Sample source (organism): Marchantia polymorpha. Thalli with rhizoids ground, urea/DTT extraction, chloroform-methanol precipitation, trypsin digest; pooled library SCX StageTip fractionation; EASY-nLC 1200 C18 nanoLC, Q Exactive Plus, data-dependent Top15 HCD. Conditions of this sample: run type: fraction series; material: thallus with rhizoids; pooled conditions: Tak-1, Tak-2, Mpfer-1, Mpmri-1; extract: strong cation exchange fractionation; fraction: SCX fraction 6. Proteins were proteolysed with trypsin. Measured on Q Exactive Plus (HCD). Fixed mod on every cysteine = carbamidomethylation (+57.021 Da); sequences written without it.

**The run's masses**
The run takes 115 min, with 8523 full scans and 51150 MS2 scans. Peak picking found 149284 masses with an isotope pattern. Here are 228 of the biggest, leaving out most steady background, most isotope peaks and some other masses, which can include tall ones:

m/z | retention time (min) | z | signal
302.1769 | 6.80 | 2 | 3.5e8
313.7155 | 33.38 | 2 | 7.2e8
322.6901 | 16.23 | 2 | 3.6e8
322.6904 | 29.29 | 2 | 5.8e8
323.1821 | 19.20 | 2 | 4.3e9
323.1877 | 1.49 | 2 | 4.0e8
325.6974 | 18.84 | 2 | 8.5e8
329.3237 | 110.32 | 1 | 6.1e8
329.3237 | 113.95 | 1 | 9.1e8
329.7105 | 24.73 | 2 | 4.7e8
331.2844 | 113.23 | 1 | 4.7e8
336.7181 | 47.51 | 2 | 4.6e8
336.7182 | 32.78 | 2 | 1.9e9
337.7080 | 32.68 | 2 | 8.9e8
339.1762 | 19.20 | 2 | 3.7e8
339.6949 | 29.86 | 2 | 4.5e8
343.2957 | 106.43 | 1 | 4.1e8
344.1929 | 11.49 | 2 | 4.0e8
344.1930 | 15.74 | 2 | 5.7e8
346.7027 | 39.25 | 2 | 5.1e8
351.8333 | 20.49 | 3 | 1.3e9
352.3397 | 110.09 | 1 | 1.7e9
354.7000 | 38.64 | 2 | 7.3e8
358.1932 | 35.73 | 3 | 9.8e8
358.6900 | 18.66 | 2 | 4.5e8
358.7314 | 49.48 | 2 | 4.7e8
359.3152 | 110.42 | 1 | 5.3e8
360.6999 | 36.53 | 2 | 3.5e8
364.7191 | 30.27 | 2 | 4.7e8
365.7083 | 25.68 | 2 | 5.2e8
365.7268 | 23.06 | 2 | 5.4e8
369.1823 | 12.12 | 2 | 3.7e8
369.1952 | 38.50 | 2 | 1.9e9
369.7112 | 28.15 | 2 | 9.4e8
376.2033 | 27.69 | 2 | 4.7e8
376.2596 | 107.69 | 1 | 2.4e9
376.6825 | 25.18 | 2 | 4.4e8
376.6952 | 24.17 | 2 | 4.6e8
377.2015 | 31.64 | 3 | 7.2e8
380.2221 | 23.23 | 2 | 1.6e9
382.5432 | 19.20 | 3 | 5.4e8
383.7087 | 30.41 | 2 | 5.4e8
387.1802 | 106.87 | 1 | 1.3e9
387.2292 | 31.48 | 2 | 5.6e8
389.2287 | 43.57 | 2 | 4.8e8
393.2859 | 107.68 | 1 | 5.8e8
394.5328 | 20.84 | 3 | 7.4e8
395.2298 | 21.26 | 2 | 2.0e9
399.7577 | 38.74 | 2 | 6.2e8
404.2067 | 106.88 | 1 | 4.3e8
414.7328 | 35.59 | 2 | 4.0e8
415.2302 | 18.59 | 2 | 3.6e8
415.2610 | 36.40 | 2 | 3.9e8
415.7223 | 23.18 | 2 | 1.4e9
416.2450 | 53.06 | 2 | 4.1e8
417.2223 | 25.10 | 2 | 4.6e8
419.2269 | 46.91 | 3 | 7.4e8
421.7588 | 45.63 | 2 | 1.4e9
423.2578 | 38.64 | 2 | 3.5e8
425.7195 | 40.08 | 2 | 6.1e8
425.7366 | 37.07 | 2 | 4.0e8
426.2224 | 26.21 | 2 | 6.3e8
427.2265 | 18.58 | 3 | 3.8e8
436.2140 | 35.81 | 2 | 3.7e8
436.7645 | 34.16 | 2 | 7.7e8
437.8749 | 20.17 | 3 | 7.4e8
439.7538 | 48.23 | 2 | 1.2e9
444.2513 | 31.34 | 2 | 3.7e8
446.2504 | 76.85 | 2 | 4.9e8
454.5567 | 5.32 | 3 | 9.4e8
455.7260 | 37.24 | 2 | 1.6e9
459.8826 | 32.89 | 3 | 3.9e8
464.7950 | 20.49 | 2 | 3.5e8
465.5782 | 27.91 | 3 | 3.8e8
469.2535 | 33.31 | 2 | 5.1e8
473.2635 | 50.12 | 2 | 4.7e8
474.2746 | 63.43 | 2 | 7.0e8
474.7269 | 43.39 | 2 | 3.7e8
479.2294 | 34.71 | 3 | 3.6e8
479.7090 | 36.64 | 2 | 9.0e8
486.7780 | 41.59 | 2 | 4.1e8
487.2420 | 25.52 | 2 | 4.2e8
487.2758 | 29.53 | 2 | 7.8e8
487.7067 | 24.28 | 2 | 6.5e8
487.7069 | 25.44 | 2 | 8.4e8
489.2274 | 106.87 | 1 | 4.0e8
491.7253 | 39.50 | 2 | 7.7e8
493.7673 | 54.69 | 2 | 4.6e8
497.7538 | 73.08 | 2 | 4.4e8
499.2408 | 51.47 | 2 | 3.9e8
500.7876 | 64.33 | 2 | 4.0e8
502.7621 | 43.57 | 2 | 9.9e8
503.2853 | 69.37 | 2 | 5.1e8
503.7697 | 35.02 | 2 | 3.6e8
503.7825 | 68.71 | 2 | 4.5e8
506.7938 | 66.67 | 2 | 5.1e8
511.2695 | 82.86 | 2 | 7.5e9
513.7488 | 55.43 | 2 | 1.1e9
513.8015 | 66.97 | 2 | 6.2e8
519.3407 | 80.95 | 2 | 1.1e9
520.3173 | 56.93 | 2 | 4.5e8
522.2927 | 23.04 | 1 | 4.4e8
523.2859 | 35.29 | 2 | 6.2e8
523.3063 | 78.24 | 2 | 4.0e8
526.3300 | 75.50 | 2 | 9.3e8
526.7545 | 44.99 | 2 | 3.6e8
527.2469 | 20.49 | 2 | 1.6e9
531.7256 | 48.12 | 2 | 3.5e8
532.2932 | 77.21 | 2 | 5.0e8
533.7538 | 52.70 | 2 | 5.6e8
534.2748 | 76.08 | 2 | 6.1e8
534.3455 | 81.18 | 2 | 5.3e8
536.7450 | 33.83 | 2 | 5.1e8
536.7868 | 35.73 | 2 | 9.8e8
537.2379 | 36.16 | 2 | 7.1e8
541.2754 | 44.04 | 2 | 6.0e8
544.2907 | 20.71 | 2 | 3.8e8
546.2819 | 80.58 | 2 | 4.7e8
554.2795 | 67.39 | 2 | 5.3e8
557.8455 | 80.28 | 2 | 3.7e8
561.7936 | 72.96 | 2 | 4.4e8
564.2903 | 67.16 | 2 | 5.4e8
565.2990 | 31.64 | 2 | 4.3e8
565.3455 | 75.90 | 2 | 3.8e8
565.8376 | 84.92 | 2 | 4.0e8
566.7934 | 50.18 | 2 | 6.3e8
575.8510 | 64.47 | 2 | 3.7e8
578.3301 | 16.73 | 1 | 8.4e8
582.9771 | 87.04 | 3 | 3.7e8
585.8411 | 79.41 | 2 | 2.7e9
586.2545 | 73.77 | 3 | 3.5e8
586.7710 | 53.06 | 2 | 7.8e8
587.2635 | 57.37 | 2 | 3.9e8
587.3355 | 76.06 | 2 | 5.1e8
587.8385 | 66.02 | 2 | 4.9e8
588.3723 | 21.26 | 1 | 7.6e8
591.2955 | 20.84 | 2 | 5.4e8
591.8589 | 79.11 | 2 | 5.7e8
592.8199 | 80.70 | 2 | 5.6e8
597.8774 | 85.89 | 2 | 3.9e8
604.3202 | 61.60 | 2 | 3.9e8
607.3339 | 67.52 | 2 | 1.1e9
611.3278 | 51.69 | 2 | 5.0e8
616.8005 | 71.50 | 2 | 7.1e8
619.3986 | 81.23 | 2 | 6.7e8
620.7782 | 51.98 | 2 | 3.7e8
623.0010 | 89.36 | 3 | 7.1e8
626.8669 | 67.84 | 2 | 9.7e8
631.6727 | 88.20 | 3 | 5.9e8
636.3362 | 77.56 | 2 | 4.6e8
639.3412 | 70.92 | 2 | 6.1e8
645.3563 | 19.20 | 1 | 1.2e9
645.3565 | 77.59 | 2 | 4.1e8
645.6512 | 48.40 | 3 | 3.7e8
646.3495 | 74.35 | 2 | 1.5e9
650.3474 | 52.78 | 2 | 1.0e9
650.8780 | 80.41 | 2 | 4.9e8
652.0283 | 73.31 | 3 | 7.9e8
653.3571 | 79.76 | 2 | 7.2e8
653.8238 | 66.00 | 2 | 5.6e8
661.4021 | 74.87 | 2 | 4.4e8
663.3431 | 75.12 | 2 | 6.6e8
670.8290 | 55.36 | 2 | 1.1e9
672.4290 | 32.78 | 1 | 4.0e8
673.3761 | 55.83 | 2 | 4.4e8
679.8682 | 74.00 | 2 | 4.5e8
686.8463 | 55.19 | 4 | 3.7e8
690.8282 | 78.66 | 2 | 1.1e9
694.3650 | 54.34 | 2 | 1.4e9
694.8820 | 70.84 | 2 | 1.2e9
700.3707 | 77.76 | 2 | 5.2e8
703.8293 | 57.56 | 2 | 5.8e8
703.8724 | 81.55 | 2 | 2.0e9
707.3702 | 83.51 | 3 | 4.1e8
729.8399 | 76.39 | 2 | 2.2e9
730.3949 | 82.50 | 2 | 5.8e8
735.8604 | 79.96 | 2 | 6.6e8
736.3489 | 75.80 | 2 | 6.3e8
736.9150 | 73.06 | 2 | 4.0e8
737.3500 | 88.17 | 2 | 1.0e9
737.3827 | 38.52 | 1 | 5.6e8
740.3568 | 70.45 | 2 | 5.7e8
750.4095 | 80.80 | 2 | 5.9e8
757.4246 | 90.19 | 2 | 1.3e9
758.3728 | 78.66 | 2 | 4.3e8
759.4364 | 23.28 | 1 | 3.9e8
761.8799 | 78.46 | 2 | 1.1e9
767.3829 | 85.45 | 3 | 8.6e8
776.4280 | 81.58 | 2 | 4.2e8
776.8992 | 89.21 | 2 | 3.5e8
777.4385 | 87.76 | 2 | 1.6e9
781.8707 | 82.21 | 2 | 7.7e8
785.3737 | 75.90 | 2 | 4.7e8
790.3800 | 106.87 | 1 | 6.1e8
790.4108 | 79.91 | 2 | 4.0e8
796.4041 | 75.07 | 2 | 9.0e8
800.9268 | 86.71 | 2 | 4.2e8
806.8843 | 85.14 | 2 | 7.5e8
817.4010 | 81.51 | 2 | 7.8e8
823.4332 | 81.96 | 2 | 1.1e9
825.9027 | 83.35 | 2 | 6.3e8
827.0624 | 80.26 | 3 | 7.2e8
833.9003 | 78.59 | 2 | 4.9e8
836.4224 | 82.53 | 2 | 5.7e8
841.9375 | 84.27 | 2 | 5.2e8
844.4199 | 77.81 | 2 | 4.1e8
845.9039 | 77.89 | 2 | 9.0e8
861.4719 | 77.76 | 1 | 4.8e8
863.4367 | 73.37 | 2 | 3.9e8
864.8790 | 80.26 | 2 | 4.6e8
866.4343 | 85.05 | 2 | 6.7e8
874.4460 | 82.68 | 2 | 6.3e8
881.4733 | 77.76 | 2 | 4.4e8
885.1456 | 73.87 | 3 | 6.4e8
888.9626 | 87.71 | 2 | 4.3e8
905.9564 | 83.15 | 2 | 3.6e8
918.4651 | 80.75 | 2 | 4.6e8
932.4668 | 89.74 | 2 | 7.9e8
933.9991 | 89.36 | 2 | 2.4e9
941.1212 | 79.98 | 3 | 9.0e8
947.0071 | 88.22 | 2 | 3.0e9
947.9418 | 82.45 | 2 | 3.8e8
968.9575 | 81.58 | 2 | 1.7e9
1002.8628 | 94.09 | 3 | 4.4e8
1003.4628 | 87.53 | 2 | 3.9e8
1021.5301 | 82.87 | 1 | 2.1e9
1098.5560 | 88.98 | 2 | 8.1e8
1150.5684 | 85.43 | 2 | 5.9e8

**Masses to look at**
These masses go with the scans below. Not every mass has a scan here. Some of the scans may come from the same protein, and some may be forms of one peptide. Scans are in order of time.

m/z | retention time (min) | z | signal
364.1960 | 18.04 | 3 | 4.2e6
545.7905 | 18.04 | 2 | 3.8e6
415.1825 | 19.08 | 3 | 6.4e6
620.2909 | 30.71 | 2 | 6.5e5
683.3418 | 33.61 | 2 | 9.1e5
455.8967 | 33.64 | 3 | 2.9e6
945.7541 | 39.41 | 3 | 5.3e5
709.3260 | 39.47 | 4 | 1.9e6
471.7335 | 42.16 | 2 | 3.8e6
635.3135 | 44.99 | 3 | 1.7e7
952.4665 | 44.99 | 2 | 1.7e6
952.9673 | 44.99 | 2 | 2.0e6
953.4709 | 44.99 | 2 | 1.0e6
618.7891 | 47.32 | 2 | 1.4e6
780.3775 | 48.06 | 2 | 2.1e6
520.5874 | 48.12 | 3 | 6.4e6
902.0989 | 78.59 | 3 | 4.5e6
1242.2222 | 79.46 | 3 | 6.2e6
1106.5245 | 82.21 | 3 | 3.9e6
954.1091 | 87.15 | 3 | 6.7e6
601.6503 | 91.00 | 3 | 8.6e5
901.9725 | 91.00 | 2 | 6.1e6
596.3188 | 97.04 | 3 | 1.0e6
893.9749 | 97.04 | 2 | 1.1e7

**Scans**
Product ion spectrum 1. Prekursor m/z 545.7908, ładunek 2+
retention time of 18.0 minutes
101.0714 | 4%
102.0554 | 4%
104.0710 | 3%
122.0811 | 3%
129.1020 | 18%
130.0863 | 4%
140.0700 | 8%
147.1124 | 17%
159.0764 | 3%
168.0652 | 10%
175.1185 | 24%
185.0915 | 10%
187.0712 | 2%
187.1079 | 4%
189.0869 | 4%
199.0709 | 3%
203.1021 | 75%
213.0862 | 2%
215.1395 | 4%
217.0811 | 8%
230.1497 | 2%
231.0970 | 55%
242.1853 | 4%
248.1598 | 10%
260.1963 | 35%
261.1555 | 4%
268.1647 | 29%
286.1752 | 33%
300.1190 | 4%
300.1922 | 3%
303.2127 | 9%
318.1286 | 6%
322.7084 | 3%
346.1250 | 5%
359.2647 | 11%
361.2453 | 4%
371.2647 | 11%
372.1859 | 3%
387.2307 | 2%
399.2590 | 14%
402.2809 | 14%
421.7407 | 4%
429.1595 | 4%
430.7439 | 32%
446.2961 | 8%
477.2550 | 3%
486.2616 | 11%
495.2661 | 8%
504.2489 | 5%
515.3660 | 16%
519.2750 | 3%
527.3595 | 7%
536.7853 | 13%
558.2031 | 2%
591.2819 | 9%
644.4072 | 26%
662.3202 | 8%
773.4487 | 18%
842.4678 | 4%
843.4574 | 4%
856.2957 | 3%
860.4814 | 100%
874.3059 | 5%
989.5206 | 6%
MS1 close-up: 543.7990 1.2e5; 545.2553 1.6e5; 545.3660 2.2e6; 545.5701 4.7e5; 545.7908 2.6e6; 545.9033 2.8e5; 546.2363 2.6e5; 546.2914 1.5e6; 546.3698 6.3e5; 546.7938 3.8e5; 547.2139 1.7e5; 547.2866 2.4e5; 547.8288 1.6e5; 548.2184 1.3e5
Ranking:
#1 TESEEIVKR	0.99
Peak assignments:
- 175.1185: y1
- 303.2127: y2
- 402.2809: y3
- 515.3660: y4
- 644.4072: y5
- 322.7084: y5 2+
- 773.4487: y6
- 387.2307: y6 2+
- 860.4814: y7
- 430.7439: y7 2+
- 989.5206: y8
- 495.2661: y8 2+
- 231.0970: b2
- 318.1286: b3
- 842.4678: y7-H2O
- 843.4574: y7-NH3
- 421.7407: y7-H2O 2+
- 486.2616: y8-H2O 2+
- 213.0862: b2-H2O
- 300.1190: b3-H2O
- 429.1595: b4-H2O
- 558.2031: b5-H2O
- 203.1021: a2
- 536.7853: precursor-H2O 2+
- 189.0869: int. ES-CO
- 199.0709: int. ES-H2O
- 217.0811: int. ES
- 346.1250: int. ESE
- 102.0554: imm E

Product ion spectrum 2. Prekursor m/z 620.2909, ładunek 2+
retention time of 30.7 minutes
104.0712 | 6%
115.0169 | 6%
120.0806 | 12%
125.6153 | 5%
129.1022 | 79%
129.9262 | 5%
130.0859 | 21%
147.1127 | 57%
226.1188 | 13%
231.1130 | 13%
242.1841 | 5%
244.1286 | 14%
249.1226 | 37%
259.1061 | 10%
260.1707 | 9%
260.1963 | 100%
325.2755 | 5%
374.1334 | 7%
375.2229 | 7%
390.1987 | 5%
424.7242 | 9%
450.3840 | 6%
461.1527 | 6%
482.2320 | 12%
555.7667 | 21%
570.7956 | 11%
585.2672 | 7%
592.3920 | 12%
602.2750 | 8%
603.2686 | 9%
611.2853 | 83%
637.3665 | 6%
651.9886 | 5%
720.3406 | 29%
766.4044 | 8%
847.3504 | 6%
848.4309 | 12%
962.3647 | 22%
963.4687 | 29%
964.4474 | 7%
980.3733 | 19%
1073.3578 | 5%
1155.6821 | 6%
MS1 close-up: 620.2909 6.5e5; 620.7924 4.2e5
Ranking:
#1 EFDKTEDDLK	0.99
Peak assignments:
- 147.1127: y1
- 260.1963: y2
- 375.2229: y3
- 720.3406: y6
- 848.4309: y7
- 424.7242: y7 2+
- 963.4687: y8
- 482.2320: y8 2+
- 555.7667: y9 2+
- 980.3733: b8
- 129.1022: y1-H2O
- 130.0859: y1-NH3
- 242.1841: y2-H2O
- 602.2750: y5-NH3
- 259.1061: b2-H2O
- 374.1334: b3-H2O
- 603.2686: b5-H2O
- 847.3504: b7-H2O
- 962.3647: b8-H2O
- 249.1226: a2
- 611.2853: precursor-H2O 2+
- 244.1286: int. DK
- 461.1527: int. TEDD
- 120.0806: imm F

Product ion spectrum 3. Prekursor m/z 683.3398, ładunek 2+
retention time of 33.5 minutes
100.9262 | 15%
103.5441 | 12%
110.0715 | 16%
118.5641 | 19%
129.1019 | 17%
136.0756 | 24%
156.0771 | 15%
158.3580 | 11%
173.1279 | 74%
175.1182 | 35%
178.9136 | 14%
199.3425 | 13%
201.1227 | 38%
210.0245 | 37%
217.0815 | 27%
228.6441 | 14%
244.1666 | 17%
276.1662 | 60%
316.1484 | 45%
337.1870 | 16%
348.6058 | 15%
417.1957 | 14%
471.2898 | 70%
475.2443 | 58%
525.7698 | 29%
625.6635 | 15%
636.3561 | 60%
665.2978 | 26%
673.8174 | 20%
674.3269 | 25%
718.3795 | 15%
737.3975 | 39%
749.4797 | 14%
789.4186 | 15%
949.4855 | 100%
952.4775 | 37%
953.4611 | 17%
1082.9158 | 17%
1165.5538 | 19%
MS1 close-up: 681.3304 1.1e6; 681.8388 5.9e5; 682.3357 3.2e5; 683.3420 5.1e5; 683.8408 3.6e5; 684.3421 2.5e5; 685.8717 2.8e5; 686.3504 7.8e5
Ranking:
#1 SLDTPDTPVHQR	0.99
Peak assignments:
- 175.1182: y1
- 636.3561: y5
- 737.3975: y6
- 949.4855: y8
- 475.2443: y8 2+
- 525.7698: y9 2+
- 1165.5538: y10
- 201.1227: b2
- 316.1484: b3
- 417.1957: b4
- 173.1279: a2
- 674.3269: precursor-H2O 2+
- 217.0815: int. DT
- 110.0715: imm H

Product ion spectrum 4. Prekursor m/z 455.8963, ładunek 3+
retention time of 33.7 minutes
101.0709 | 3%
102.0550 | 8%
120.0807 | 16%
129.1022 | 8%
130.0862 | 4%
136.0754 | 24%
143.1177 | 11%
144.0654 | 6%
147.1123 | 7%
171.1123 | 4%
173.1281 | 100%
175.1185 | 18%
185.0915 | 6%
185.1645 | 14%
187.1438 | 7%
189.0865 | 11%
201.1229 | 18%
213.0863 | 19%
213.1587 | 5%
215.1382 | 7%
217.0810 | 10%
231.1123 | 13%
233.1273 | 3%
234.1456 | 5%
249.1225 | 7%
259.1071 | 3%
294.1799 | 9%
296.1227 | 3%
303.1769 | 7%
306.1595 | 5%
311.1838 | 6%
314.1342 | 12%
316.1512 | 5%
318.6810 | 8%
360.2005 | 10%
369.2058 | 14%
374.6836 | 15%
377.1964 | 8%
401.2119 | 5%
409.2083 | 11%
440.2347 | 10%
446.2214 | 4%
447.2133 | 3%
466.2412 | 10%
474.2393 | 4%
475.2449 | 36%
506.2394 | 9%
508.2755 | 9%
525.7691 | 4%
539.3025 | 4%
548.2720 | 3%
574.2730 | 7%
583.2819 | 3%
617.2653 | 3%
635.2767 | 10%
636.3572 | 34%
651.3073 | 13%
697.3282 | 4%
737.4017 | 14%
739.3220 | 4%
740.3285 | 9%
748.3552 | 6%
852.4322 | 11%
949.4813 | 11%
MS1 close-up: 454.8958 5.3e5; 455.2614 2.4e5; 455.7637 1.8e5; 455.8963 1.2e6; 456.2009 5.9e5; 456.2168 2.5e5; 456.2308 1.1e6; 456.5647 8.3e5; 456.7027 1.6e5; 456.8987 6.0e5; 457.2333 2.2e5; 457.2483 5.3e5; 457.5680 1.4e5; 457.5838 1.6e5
The same neutral mass as scan 3, in a different charge state and at about the same time. Shared peaks include scan 3's b2, b3, y1, y5, y6, y8, y8 2+ and y9 2+.
Ranking:
#1 SLDTPDTPVHQR	0.99
Peak assignments:
- 175.1185: y1
- 303.1769: y2
- 440.2347: y3
- 539.3025: y4
- 636.3572: y5
- 318.6810: y5 2+
- 737.4017: y6
- 369.2058: y6 2+
- 852.4322: y7
- 949.4813: y8
- 475.2449: y8 2+
- 525.7691: y9 2+
- 583.2819: y10 2+
- 201.1229: b2
- 316.1512: b3
- 360.2005: y6-H2O 2+
- 466.2412: y8-H2O 2+
- 574.2730: y10-H2O 2+
- 173.1281: a2
- 185.0915: int. PD-CO
- 189.0865: int. DT-CO
- 213.0863: int. PD
- 217.0810: int. DT
- 296.1227: int. DTP-H2O
- 314.1342: int. DTP
- 101.0709: imm Q

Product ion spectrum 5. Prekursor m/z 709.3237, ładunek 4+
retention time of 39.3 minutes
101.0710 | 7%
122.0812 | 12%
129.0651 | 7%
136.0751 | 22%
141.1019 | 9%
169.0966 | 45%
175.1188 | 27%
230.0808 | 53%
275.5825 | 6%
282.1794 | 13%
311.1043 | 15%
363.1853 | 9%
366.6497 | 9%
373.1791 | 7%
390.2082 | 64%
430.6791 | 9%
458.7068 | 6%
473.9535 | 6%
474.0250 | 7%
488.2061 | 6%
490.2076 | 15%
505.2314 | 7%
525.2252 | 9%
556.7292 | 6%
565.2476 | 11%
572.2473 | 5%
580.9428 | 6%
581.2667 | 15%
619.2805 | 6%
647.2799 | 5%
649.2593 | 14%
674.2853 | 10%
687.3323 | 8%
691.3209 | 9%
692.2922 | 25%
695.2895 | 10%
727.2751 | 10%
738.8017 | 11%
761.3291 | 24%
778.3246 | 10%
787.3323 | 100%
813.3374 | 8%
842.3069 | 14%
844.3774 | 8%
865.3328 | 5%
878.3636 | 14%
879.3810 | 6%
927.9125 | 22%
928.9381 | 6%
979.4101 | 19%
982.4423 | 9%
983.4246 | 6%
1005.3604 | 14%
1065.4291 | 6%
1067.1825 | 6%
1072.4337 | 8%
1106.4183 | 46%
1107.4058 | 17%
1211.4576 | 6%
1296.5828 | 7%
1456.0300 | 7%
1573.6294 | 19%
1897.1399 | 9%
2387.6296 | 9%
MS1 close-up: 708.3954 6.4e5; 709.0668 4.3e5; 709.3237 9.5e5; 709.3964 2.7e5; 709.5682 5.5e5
Ranking:
#1 RM[Oxidation]ESETQTPAIPSTSESSHPDADSEK at M+1	0.90
Peak assignments:
- 363.1853: y3
- 761.3291: y7
- 1072.4337: y10
- 695.2895: y13 2+
- 738.8017: y14 2+
- 787.3323: y15 2+
- 525.2252: y15 3+
- 879.3810: y17 2+
- 927.9125: y18 2+
- 649.2593: b5
- 878.3636: b7
- 979.4101: b8
- 490.2076: b8 2+
- 778.3246: y15-H2O 2+
- 366.6497: b6-H2O 2+
- 430.6791: b7-H2O 2+
- 565.2476: b10-H2O 2+
- 282.1794: int. PAI
- 101.0710: imm Q

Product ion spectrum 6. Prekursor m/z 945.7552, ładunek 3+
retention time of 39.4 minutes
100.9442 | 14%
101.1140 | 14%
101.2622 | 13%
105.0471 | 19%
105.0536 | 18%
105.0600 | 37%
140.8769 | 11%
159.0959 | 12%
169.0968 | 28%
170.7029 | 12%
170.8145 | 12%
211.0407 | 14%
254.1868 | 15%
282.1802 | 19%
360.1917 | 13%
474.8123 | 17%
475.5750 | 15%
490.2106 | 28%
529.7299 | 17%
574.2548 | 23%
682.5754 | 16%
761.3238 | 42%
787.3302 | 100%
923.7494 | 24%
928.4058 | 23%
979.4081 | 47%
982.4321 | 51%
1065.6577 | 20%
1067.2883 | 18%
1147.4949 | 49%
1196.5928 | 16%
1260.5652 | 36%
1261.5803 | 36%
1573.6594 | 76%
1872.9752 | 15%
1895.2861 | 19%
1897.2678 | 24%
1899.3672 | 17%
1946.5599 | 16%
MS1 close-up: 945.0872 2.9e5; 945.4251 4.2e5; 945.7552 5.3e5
Ranking:
#1 RM[Oxidation]ESETQTPAIPSTSESSHPDADSEK at M+2	0.60
Peak assignments:
- 761.3238: y7
- 1573.6594: y15
- 787.3302: y15 2+
- 979.4081: b8
- 490.2106: b8 2+
- 1147.4949: b10
- 574.2548: b10 2+
- 1260.5652: b11
- 529.7299: b9-H2O 2+
- 923.7494: precursor-CH4SO 3+
- 169.0968: int. PA
- 282.1802: int. PAI

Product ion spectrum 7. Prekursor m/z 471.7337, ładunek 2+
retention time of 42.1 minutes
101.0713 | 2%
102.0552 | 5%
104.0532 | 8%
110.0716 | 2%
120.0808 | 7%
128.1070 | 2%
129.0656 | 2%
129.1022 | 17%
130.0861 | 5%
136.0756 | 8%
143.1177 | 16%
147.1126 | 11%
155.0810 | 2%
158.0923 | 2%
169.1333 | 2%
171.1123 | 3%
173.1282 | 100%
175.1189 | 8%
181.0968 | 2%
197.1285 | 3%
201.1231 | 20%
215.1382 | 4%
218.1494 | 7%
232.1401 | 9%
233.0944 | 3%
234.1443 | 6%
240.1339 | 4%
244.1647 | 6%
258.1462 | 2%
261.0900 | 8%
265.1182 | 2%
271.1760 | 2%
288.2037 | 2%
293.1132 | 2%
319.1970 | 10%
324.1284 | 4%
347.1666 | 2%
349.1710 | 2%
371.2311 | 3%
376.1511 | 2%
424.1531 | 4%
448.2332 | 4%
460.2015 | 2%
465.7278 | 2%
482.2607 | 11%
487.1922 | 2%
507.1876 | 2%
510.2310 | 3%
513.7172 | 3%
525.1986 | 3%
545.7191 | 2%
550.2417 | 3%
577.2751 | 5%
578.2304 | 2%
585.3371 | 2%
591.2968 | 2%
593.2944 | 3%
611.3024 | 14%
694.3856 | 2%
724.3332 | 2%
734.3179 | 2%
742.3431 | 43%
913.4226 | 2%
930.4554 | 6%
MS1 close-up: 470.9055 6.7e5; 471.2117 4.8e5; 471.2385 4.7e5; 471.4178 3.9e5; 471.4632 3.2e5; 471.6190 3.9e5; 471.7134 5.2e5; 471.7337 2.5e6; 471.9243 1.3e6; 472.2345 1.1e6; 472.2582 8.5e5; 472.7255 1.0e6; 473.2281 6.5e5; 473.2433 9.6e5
Ranking:
#1 SLMEYTAK	0.99
Peak assignments:
- 147.1126: y1
- 218.1494: y2
- 319.1970: y3
- 482.2607: y4
- 611.3024: y5
- 742.3431: y6
- 201.1231: b2
- 129.1022: y1-H2O
- 130.0861: y1-NH3
- 593.2944: y5-H2O
- 724.3332: y6-H2O
- 173.1282: a2
- 233.0944: int. ME-CO
- 261.0900: int. ME
- 265.1182: int. YT
- 293.1132: int. EY
- 424.1531: int. MEY
- 525.1986: int. MEYT
- 102.0552: imm E
- 104.0532: imm M
- 136.0756: imm Y

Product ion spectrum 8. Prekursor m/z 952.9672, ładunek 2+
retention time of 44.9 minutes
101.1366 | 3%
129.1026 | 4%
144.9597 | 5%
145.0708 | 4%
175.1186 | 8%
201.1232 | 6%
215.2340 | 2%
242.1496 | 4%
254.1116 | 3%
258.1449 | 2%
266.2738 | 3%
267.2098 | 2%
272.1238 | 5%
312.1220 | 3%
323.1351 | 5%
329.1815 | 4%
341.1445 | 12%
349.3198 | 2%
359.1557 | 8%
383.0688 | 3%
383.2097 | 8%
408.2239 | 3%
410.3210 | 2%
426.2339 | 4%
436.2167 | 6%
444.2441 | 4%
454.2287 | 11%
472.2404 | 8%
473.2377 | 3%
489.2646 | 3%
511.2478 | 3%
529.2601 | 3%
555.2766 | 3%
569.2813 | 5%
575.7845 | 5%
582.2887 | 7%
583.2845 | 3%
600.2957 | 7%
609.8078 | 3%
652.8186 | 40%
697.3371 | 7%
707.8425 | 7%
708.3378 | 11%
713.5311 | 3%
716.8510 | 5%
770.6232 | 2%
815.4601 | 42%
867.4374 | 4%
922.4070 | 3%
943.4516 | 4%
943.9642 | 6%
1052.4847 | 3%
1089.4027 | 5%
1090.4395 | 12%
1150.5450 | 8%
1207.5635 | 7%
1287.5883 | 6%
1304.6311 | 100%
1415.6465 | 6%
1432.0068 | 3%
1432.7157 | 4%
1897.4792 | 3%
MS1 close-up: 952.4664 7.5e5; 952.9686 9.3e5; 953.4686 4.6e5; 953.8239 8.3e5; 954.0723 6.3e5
Ranking:
#1 EAASLQPGPGEAVQADAHR at M+1	0.99
Peak assignments:
- 175.1186: y1
- 383.2097: y3
- 569.2813: y5
- 697.3371: y6
- 867.4374: y8
- 1150.5450: y11
- 575.7845: y11 2+
- 1207.5635: y12
- 1304.6311: y13
- 652.8186: y13 2+
- 1432.7157: y14
- 716.8510: y14 2+
- 272.1238: b3
- 359.1557: b4
- 472.2404: b5
- 600.2957: b6
- 1287.5883: y13-NH3
- 1415.6465: y14-NH3
- 707.8425: y14-H2O 2+
- 708.3378: y14-NH3 2+
- 254.1116: b3-H2O
- 341.1445: b4-H2O
- 454.2287: b5-H2O
- 582.2887: b6-H2O
- 444.2441: a5
- 943.4516: precursor-H2O 2+
- 943.9642: precursor-NH3 2+
- 201.1232: int. SL
- 242.1496: int. LQ
- 329.1815: int. SLQ
- 426.2339: int. SLQP

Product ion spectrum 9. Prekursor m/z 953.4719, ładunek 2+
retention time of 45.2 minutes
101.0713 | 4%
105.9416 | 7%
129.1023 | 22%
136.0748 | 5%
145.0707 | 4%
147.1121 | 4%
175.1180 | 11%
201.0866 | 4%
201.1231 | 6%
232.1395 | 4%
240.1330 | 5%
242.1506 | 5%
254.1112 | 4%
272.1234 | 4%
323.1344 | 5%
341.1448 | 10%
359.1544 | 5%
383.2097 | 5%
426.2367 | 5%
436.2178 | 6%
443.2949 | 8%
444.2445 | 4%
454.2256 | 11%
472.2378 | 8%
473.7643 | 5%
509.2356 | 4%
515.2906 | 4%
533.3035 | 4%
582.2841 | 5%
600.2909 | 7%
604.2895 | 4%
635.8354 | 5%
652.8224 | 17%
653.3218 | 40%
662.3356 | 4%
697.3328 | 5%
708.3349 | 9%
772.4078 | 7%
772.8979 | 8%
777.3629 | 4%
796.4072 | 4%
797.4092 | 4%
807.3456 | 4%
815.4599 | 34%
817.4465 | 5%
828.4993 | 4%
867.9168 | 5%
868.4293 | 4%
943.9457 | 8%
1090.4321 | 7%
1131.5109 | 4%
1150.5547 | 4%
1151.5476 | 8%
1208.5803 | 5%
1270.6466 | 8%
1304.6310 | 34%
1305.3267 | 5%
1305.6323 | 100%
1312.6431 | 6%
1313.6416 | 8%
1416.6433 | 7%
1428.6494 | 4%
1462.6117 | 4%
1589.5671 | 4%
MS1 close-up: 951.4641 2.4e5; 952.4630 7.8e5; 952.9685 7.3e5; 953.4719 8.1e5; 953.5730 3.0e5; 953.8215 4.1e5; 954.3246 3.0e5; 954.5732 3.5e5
Ranking:
#1 EAASLQPGPGEAVQADAHR at M+2	0.99
Peak assignments:
- 175.1180: y1
- 383.2097: y3
- 697.3328: y6
- 796.4072: y7
- 1150.5547: y11
- 604.2895: y12 2+
- 1304.6310: y13
- 652.8224: y13 2+
- 201.0866: b2
- 272.1234: b3
- 359.1544: b4
- 472.2378: b5
- 600.2909: b6
- 708.3349: y14-NH3 2+
- 254.1112: b3-H2O
- 341.1448: b4-H2O
- 454.2256: b5-H2O
- 582.2841: b6-H2O
- 444.2445: a5
- 943.9457: precursor-NH3 2+
- 509.2356: int. PGPGEA
- 101.0713: imm Q
- 653.3218: y13 2+ isotope
- 797.4092: y7 isotope
- 1305.6323: y13 isotope

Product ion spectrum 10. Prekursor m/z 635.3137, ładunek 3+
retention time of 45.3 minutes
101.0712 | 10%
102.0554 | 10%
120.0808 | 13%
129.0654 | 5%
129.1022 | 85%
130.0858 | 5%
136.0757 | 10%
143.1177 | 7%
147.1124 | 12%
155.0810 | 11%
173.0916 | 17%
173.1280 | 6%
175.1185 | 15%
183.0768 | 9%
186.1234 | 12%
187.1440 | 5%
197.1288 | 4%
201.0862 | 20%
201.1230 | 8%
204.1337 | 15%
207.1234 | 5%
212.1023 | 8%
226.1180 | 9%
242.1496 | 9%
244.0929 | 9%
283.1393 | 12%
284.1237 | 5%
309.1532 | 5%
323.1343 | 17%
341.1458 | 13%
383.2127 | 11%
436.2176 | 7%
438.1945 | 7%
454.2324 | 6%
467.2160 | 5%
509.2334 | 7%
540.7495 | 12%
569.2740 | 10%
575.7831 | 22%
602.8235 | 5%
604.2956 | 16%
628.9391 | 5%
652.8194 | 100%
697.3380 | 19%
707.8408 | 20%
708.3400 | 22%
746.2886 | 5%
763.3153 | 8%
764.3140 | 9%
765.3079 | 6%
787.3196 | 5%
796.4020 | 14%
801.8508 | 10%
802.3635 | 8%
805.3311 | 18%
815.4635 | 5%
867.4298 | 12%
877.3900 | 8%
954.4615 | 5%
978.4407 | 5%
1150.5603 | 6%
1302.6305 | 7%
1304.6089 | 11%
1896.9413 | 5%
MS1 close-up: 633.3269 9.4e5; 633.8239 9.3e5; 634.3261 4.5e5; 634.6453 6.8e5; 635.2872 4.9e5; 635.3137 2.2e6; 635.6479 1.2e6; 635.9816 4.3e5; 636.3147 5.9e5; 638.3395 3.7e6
Ranking:
#1 EAASLQPGPGEAVQADAHR	0.99
Peak assignments:
- 175.1185: y1
- 383.2127: y3
- 569.2740: y5
- 796.4020: y7
- 867.4298: y8
- 1150.5603: y11
- 575.7831: y11 2+
- 604.2956: y12 2+
- 1304.6089: y13
- 652.8194: y13 2+
- 201.0862: b2
- 697.3380: b7
- 707.8408: y14-H2O 2+
- 708.3400: y14-NH3 2+
- 183.0768: b2-H2O
- 341.1458: b4-H2O
- 454.2324: b5-H2O
- 102.0554: a1
- 173.0916: a2
- 155.0810: int. PG
- 173.1280: int. SL-CO
- 201.1230: int. SL
- 212.1023: int. GPG
- 226.1180: int. QP
- 242.1496: int. LQ
- 283.1393: int. QPG
- 284.1237: int. PGE
- 309.1532: int. PGPG
- 438.1945: int. PGPGE
- 509.2334: int. PGPGEA
- 101.0712: imm Q

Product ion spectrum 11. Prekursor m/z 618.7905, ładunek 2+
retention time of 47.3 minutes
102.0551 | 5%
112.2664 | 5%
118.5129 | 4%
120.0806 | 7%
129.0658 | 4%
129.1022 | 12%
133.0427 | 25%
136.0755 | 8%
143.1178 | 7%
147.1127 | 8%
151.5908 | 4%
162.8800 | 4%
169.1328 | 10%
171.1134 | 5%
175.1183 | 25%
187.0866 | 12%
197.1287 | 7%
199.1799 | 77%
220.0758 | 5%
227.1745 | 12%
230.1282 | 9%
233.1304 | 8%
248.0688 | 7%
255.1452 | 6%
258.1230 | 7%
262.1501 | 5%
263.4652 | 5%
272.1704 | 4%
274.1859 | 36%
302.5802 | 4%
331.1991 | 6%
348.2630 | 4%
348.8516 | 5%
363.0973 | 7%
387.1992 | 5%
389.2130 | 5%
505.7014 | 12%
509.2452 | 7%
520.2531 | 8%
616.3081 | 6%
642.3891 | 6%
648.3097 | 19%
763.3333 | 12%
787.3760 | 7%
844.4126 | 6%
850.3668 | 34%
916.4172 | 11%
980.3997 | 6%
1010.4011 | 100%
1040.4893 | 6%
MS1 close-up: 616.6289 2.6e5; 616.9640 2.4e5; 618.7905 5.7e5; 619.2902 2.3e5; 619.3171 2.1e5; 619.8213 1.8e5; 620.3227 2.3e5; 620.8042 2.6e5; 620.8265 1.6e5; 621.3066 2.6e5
Ranking:
#1 LICSDQMDVR	0.99
Peak assignments:
- 175.1183: y1
- 274.1859: y2
- 389.2130: y3
- 520.2531: y4
- 648.3097: y5
- 763.3333: y6
- 850.3668: y7
- 1010.4011: y8
- 505.7014: y8 2+
- 227.1745: b2
- 387.1992: b3
- 199.1799: a2
- 220.0758: int. CS-CO
- 248.0688: int. CS
- 363.0973: int. CSD
- 133.0427: imm C(cam)

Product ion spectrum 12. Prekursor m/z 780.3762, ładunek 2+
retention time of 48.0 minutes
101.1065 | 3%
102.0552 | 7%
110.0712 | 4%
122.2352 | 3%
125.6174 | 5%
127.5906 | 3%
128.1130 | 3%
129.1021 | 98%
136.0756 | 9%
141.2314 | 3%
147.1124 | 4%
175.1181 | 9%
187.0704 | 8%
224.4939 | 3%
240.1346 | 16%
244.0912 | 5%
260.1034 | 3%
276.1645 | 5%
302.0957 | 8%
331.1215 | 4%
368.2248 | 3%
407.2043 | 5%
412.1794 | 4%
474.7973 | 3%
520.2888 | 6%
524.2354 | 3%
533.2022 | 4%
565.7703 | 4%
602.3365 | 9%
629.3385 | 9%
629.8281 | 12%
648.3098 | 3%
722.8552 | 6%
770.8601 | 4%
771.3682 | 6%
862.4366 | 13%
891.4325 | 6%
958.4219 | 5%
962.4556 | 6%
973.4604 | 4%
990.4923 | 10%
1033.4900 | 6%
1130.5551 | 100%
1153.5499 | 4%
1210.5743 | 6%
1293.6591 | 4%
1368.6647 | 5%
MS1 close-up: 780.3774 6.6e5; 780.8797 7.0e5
Ranking:
#1 DGEKPAASSDQWLR	0.99
Peak assignments:
- 175.1181: y1
- 602.3365: y4
- 891.4325: y7
- 962.4556: y8
- 1033.4900: y9
- 1130.5551: y10
- 565.7703: y10 2+
- 629.8281: y11 2+
- 722.8552: y13 2+
- 302.0957: b3
- 958.4219: b10
- 412.1794: b4-H2O
- 771.3682: precursor-H2O 2+
- 240.1346: int. PAA
- 331.1215: int. SDQ
- 368.2248: int. KPAA
- 101.1065: imm K
- 102.0552: imm E

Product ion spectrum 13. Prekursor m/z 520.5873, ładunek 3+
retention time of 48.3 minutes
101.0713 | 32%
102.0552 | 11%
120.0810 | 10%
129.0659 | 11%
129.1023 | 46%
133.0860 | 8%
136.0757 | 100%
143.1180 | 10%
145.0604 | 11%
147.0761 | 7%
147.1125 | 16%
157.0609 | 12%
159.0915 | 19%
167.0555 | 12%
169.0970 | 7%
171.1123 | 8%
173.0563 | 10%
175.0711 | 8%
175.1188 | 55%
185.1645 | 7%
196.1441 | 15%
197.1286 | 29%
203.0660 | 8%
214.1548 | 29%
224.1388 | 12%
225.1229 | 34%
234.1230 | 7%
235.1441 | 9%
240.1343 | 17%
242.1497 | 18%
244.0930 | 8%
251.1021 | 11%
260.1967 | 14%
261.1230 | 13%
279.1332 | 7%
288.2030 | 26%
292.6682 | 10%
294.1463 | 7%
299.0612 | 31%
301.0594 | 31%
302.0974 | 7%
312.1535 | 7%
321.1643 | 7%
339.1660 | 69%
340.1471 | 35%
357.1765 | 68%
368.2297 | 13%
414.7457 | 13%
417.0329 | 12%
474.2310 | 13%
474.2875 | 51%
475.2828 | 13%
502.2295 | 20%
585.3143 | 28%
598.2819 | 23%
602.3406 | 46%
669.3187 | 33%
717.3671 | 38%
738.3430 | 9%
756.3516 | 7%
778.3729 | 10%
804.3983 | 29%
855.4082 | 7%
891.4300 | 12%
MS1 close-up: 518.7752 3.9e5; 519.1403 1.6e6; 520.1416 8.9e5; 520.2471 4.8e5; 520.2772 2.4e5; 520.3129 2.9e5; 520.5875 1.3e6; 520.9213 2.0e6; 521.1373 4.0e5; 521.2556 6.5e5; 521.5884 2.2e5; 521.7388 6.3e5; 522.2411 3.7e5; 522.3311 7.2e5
Same neutral mass as scan 12, in a different charge state and at about the same time. Recurring here: that scan's b3, y1, y4 and y7.
Ranking:
#1 DGEKPAASSDQWLR	0.99
Peak assignments:
- 175.1188: y1
- 288.2030: y2
- 602.3406: y4
- 717.3671: y5
- 804.3983: y6
- 891.4300: y7
- 173.0563: b2
- 302.0974: b3
- 598.2819: b6
- 669.3187: b7
- 756.3516: b8
- 585.3143: y4-NH3
- 738.3430: b8-H2O
- 145.0604: a2
- 240.1343: int. PAA
- 368.2297: int. KPAA
- 101.0713: imm Q
- 102.0552: imm E
- 159.0915: imm W

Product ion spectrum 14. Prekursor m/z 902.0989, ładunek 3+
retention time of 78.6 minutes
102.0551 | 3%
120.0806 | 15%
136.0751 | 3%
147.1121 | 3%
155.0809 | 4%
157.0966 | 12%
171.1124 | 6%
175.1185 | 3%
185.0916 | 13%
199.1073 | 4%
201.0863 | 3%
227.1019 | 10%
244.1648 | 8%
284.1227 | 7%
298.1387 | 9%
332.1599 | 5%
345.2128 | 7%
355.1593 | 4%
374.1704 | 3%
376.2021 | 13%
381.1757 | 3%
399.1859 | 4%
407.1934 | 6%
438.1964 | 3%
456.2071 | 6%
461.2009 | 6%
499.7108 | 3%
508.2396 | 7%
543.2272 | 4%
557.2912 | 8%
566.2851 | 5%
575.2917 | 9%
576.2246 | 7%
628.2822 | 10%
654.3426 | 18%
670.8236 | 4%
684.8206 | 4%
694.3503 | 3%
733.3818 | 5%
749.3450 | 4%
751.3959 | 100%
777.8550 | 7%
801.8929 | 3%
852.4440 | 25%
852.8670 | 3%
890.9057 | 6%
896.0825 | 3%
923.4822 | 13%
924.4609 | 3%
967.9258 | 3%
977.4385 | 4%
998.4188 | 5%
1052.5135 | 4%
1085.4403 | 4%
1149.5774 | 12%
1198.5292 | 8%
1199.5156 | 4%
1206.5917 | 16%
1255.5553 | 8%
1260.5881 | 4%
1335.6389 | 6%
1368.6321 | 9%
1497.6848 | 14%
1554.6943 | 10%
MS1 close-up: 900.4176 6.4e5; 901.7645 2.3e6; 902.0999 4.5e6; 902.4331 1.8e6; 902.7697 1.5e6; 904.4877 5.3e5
Ranking:
#1 SPFEDVEGHSLGLEGPEATPPPDTPK at M+1	0.99
Peak assignments:
- 147.1121: y1
- 244.1648: y2
- 345.2128: y3
- 557.2912: y5
- 654.3426: y6
- 751.3959: y7
- 376.2021: y7 2+
- 852.4440: y8
- 923.4822: y9
- 1052.5135: y10
- 1149.5774: y11
- 575.2917: y11 2+
- 1206.5917: y12
- 1335.6389: y13
- 185.0916: b2
- 332.1599: b3
- 461.2009: b4
- 576.2246: b5
- 998.4188: b9
- 499.7108: b9 2+
- 1085.4403: b10
- 543.2272: b10 2+
- 1198.5292: b11
- 1255.5553: b12
- 628.2822: b12 2+
- 1368.6321: b13
- 684.8206: b13 2+
- 1497.6848: b14
- 749.3450: b14 2+
- 1554.6943: b15
- 777.8550: b15 2+
- 890.9057: b17 2+
- 733.3818: y7-H2O
- 566.2851: y11-H2O 2+
- 157.0966: a2
- 896.0825: precursor-NH3 3+
- 155.0809: int. GP
- 171.1124: int. LG
- 199.1073: int. TP
- 201.0863: int. EA
- 227.1019: int. PE
- 284.1227: int. EGP
- 298.1387: int. PEA
- 355.1593: int. GPEA
- 374.1704: int. PFE
- 399.1859: int. PEAT
- 407.1934: int. PPPD
- 508.2396: int. PPPDT
- 102.0551: imm E
- 120.0806: imm F

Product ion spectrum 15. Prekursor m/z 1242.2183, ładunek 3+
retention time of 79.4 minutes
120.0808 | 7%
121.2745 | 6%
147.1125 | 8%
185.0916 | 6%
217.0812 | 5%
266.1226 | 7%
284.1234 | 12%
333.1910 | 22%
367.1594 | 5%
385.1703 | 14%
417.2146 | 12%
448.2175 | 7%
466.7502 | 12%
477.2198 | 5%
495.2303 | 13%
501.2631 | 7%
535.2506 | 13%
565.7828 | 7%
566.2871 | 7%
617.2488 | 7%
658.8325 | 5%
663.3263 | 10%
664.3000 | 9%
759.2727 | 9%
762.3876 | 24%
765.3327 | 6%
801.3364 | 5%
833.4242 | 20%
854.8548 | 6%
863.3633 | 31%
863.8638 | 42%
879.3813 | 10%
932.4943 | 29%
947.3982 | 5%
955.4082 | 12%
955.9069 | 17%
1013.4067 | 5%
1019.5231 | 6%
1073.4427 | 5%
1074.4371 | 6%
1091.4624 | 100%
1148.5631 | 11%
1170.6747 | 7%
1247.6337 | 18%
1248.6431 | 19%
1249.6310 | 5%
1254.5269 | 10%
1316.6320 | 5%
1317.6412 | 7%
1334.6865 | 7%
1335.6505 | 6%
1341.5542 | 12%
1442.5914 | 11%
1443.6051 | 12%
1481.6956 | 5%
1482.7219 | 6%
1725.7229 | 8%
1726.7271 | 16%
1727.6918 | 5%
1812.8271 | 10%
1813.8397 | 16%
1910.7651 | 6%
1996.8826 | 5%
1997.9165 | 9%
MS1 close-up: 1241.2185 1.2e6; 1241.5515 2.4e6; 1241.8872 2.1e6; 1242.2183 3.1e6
Ranking:
#1 HQQTPAVAVSEVSFTDDPSPGETSYPDNTESDWK at M+3	0.99
Peak assignments:
- 147.1125: y1
- 333.1910: y2
- 448.2175: y3
- 535.2506: y4
- 664.3000: y5
- 765.3327: y6
- 879.3813: y7
- 1091.4624: y9
- 1254.5269: y10
- 1341.5542: y11
- 1442.5914: y12
- 1725.7229: y15
- 863.3633: y15 2+
- 955.4082: y17 2+
- 266.1226: b2
- 495.2303: b4
- 663.3263: b6
- 762.3876: b7
- 833.4242: b8
- 417.2146: b8 2+
- 932.4943: b9
- 466.7502: b9 2+
- 1019.5231: b10
- 1148.5631: b11
- 1247.6337: b12
- 1812.8271: b17
- 1073.4427: y9-H2O
- 1074.4371: y9-NH3
- 854.8548: y15-NH3 2+
- 477.2198: b4-H2O
- 501.2631: b10-H2O 2+
- 565.7828: b11-H2O 2+
- 1317.6412: b13-NH3
- 658.8325: b13-H2O 2+
- 185.0916: int. PS
- 217.0812: int. SE
- 284.1234: int. PGE
- 385.1703: int. PGET
- 120.0808: imm F
- 566.2871: b11-H2O 2+ isotope
- 863.8638: y15 2+ isotope
- 955.9069: y17 2+ isotope
- 1248.6431: b12 isotope
- 1443.6051: y12 isotope
- 1726.7271: y15 isotope
- 1813.8397: b17 isotope

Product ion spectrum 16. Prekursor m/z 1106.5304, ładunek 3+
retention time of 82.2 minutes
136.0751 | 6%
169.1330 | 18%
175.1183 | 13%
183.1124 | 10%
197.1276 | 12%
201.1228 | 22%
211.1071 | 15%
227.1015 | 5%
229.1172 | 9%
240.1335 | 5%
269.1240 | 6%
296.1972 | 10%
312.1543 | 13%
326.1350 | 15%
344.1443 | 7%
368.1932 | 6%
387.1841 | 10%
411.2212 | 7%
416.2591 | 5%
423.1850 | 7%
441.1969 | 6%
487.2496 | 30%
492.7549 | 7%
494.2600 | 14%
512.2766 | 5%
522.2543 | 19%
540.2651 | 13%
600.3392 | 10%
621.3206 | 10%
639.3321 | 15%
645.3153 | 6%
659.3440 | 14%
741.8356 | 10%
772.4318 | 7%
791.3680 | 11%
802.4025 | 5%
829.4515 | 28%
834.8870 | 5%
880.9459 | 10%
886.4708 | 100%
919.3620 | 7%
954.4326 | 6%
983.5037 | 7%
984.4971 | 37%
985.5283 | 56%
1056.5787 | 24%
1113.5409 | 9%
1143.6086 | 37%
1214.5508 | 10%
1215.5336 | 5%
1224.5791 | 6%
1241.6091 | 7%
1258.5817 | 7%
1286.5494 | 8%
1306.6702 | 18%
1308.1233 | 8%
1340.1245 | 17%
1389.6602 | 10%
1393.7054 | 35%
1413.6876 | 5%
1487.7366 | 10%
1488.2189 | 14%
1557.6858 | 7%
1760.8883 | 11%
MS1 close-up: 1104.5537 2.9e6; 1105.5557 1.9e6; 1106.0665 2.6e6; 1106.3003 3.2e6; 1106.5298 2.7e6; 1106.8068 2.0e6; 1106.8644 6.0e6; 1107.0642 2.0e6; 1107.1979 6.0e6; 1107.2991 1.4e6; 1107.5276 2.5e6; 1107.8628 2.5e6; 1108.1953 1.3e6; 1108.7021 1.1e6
Ranking:
#1 EVDPVVYNM[Oxidation]LHEDPGNVSYSAVGGLNEQIR	0.99
Peak assignments:
- 175.1183: y1
- 416.2591: y3
- 659.3440: y5
- 772.4318: y6
- 829.4515: y7
- 886.4708: y8
- 1056.5787: y10
- 1143.6086: y11
- 1306.6702: y12
- 1393.7054: y13
- 1760.8883: y17
- 880.9459: y17 2+
- 1258.5817: y23 2+
- 1340.1245: y24 2+
- 1389.6602: y25 2+
- 229.1172: b2
- 344.1443: b3
- 441.1969: b4
- 540.2651: b5
- 639.3321: b6
- 802.4025: b7
- 1557.6858: b13
- 1308.1233: y24-CH4SO 2+
- 211.1071: b2-H2O
- 326.1350: b3-H2O
- 423.1850: b4-H2O
- 522.2543: b5-H2O
- 621.3206: b6-H2O
- 954.4326: b17-NH3 2+
- 201.1228: a2
- 169.1330: int. PV-CO
- 197.1276: int. PV
- 269.1240: int. PGN
- 296.1972: int. PVV
- 312.1543: int. VDP
- 368.1932: int. PGNV
- 411.2212: int. VDPV
- 136.0751: imm Y

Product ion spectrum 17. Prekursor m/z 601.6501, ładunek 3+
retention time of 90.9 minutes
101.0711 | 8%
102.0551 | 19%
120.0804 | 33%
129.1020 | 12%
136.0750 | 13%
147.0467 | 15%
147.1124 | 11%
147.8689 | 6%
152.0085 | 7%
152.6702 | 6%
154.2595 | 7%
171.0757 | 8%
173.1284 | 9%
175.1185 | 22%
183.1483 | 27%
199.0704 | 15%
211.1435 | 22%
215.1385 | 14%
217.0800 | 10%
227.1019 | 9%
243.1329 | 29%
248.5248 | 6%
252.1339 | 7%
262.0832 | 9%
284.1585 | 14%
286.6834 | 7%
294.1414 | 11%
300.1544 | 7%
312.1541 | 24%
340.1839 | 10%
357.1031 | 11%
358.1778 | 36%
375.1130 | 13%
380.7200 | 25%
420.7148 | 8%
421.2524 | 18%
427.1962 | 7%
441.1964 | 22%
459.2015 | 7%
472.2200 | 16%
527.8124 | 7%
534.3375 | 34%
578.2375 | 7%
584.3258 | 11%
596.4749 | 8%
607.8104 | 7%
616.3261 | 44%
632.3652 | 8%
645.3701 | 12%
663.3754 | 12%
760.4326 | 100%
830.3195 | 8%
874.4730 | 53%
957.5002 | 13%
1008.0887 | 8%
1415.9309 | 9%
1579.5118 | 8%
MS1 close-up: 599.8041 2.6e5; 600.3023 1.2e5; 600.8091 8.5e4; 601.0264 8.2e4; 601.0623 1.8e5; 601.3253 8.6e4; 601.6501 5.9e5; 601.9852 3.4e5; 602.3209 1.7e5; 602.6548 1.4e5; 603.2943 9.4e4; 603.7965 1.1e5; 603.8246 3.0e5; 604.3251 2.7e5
Ranking:
#1 ESIELPLM[Oxidation]NPELFVR	0.99
Peak assignments:
- 175.1185: y1
- 421.2524: y3
- 534.3375: y4
- 663.3754: y5
- 760.4326: y6
- 380.7200: y6 2+
- 874.4730: y7
- 616.3261: y10 2+
- 217.0800: b2
- 459.2015: b4
- 645.3701: y5-H2O
- 584.3258: y10-CH4SO 2+
- 607.8104: y10-NH3 2+
- 199.0704: b2-H2O
- 312.1541: b3-H2O
- 441.1964: b4-H2O
- 102.0551: a1
- 183.1483: int. LP-CO
- 211.1435: int. LP
- 215.1385: int. IE-CO
- 227.1019: int. PE
- 243.1329: int. IE
- 262.0832: int. M[Oxidation]N
- 340.1839: int. ELP
- 358.1778: int. PLM[Oxidation]
- 472.2200: int. PLM[Oxidation]N
- 120.0804: imm F

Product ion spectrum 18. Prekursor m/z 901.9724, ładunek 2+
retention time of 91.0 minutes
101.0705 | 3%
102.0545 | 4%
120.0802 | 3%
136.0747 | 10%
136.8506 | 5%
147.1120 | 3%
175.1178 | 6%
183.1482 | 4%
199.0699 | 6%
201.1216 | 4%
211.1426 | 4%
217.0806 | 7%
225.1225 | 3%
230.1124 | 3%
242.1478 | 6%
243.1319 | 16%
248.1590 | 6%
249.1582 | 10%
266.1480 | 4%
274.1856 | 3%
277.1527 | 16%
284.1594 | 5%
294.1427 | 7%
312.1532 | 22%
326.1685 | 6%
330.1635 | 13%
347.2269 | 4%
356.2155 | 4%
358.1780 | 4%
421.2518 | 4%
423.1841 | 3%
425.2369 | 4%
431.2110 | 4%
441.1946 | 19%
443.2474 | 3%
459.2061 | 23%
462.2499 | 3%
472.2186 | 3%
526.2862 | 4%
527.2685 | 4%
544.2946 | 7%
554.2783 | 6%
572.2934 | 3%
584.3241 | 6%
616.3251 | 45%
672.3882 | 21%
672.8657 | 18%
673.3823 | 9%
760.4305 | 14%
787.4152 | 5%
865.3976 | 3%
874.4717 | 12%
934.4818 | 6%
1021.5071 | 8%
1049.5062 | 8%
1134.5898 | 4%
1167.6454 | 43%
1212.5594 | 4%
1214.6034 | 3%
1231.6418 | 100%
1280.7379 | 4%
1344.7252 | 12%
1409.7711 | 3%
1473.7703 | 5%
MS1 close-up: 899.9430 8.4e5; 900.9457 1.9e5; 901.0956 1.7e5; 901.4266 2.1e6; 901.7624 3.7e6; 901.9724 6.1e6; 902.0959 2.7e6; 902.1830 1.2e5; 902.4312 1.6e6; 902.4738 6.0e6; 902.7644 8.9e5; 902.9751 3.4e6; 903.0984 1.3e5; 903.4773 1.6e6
The same neutral mass as scan 17, in a different charge state and at about the same time. Recurring here: scan 17's b2, b4, y1, y3, y6, y7 and y10 2+.
Ranking:
#1 ESIELPLM[Oxidation]NPELFVR	0.99
Peak assignments:
- 175.1178: y1
- 274.1856: y2
- 421.2518: y3
- 760.4305: y6
- 874.4717: y7
- 1021.5071: y8
- 1134.5898: y9
- 1231.6418: y10
- 616.3251: y10 2+
- 1344.7252: y11
- 672.8657: y11 2+
- 1473.7703: y12
- 217.0806: b2
- 330.1635: b3
- 459.2061: b4
- 572.2934: b5
- 1167.6454: y10-CH4SO
- 584.3241: y10-CH4SO 2+
- 1409.7711: y12-CH4SO
- 199.0699: b2-H2O
- 312.1532: b3-H2O
- 441.1946: b4-H2O
- 554.2783: b5-H2O
- 102.0545: a1
- 431.2110: a4
- 544.2946: a5
- 183.1482: int. LP-CO
- 201.1216: int. SI
- 211.1426: int. LP
- 225.1225: int. IE-H2O
- 243.1319: int. IE
- 356.2155: int. IEL
- 358.1780: int. PLM[Oxidation]
- 443.2474: int. SIEL
- 472.2186: int. PLM[Oxidation]N
- 120.0802: imm F
Another precursor seems to contribute: LYIQTMDPATQNNYDFDPLDVTK, charge 3, m/z 901.43; its peaks: y1 147.1120, y2 248.1590, b2 277.1527, y3 347.2269, y4 462.2499, y6 672.3882, y7 787.4152, y8 934.4818, y9 1049.5062

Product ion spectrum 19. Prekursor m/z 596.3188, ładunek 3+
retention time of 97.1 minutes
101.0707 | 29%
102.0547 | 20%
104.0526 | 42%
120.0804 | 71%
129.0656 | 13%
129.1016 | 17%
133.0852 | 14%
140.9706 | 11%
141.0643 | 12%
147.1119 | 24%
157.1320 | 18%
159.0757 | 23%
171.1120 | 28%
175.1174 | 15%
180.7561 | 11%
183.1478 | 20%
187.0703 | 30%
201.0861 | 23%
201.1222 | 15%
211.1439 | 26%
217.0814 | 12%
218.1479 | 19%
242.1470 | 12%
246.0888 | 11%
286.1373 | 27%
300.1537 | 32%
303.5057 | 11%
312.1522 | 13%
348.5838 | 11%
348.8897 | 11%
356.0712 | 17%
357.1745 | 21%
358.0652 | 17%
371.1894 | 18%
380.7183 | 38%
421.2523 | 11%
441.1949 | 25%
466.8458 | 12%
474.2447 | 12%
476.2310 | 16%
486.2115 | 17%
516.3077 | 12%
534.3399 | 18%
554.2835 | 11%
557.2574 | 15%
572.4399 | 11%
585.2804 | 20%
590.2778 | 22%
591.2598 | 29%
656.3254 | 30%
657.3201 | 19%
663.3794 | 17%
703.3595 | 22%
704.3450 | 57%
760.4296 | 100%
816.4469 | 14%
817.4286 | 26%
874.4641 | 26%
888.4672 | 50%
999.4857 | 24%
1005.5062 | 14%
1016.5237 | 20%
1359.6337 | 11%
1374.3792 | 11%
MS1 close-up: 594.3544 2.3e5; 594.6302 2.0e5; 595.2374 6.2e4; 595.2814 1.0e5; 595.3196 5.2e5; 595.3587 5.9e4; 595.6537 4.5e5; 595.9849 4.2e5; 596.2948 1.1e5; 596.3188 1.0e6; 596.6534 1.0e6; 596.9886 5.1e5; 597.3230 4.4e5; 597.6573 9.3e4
Relative to scan 17, the neutral mass is about 15.99 Da lighter. The peaks in common include scan 17's b2, y1, y3, y4, y5, y6, y6 2+ and y7.
Ranking:
#1 ESIELPLMNPELFVR	0.99
Peak assignments:
- 175.1174: y1
- 421.2523: y3
- 534.3399: y4
- 663.3794: y5
- 760.4296: y6
- 380.7183: y6 2+
- 874.4641: y7
- 1005.5062: y8
- 217.0814: b2
- 312.1522: b3-H2O
- 441.1949: b4-H2O
- 554.2835: b5-H2O
- 102.0547: a1
- 104.0526: imm M
- 120.0804: imm F
Another precursor seems to contribute: ADVAEVAIQALLNEEAK, charge 3, m/z 595.32; its peaks: y1 147.1119, b2 187.0703, y2 218.1479, b3 286.1373, b4 357.1745, y4 476.2310, b6 585.2804, y5 590.2778, y6 703.3595

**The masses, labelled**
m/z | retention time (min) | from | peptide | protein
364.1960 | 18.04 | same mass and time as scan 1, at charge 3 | TESEEIVKR | SEC7 domain-containing protein (A0AAF6BYG9)
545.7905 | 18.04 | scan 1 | TESEEIVKR | SEC7 domain-containing protein (A0AAF6BYG9)
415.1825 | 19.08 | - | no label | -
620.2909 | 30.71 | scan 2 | EFDKTEDDLK | AAA+ ATPase domain-containing protein (A0A176VLC5)
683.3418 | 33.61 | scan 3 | SLDTPDTPVHQR | SEC7 domain-containing protein (A0AAF6BYG9)
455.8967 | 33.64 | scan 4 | SLDTPDTPVHQR | SEC7 domain-containing protein (A0AAF6BYG9)
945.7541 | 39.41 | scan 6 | RM[Oxidation]ESETQTPAIPSTSESSHPDADSEK at M+2 (uncertain) | SEC7 domain-containing protein (A0AAF6BYG9), if the peptide is right
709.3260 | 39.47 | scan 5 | RM[Oxidation]ESETQTPAIPSTSESSHPDADSEK at M+1 | SEC7 domain-containing protein (A0AAF6BYG9)
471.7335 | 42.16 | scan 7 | SLMEYTAK | SEC7 domain-containing protein (A0AAF6BYG9)
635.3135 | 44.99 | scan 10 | EAASLQPGPGEAVQADAHR | SEC7 domain-containing protein (A0AAF6BYG9)
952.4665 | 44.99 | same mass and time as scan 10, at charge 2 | EAASLQPGPGEAVQADAHR | SEC7 domain-containing protein (A0AAF6BYG9)
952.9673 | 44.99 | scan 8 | EAASLQPGPGEAVQADAHR at M+1 | SEC7 domain-containing protein (A0AAF6BYG9)
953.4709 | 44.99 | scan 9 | EAASLQPGPGEAVQADAHR at M+2 | SEC7 domain-containing protein (A0AAF6BYG9)
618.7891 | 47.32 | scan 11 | LICSDQMDVR | SEC7 domain-containing protein (A0AAF6BYG9)
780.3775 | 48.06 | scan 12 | DGEKPAASSDQWLR | SEC7 domain-containing protein (A0AAF6BYG9)
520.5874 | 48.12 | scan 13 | DGEKPAASSDQWLR | SEC7 domain-containing protein (A0AAF6BYG9)
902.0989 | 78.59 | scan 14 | SPFEDVEGHSLGLEGPEATPPPDTPK at M+1 | SEC7 domain-containing protein (A0AAF6BYG9)
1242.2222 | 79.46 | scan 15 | HQQTPAVAVSEVSFTDDPSPGETSYPDNTESDWK at M+3 | SEC7 domain-containing protein (A0AAF6BYG9)
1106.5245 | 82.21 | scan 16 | EVDPVVYNM[Oxidation]LHEDPGNVSYSAVGGLNEQIR | AAA+ ATPase domain-containing protein (A0A176VLC5)
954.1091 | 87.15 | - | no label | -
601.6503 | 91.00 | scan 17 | ESIELPLM[Oxidation]NPELFVR | AAA+ ATPase domain-containing protein (A0A176VLC5)
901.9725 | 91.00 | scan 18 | ESIELPLM[Oxidation]NPELFVR | AAA+ ATPase domain-containing protein (A0A176VLC5)
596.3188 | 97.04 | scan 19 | ESIELPLMNPELFVR | AAA+ ATPase domain-containing protein (A0A176VLC5)
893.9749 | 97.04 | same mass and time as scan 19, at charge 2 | ESIELPLMNPELFVR | AAA+ ATPase domain-containing protein (A0A176VLC5)

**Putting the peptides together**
- Scans 1, 3, 4, 5, 7, 8, 9, 10, 11, 12, 13, 14 and 15: 9 peptides of SEC7 domain-containing protein (Mp_7g11590, A0AAF6BYG9). These scans cover residues 256-281, 464-475, 553-594, 837-845, 1327-1340, 1505-1530, 1731-1749 and 1787-1796 of its 1835 residues. Scan 6 may belong here too.
- Scans 2, 16, 17, 18 and 19: 3 peptides of AAA+ ATPase domain-containing protein (AXG93_2550s1050, A0A176VLC5). These scans cover residues 93-102, 168-197 and 201-215 of its 447 residues.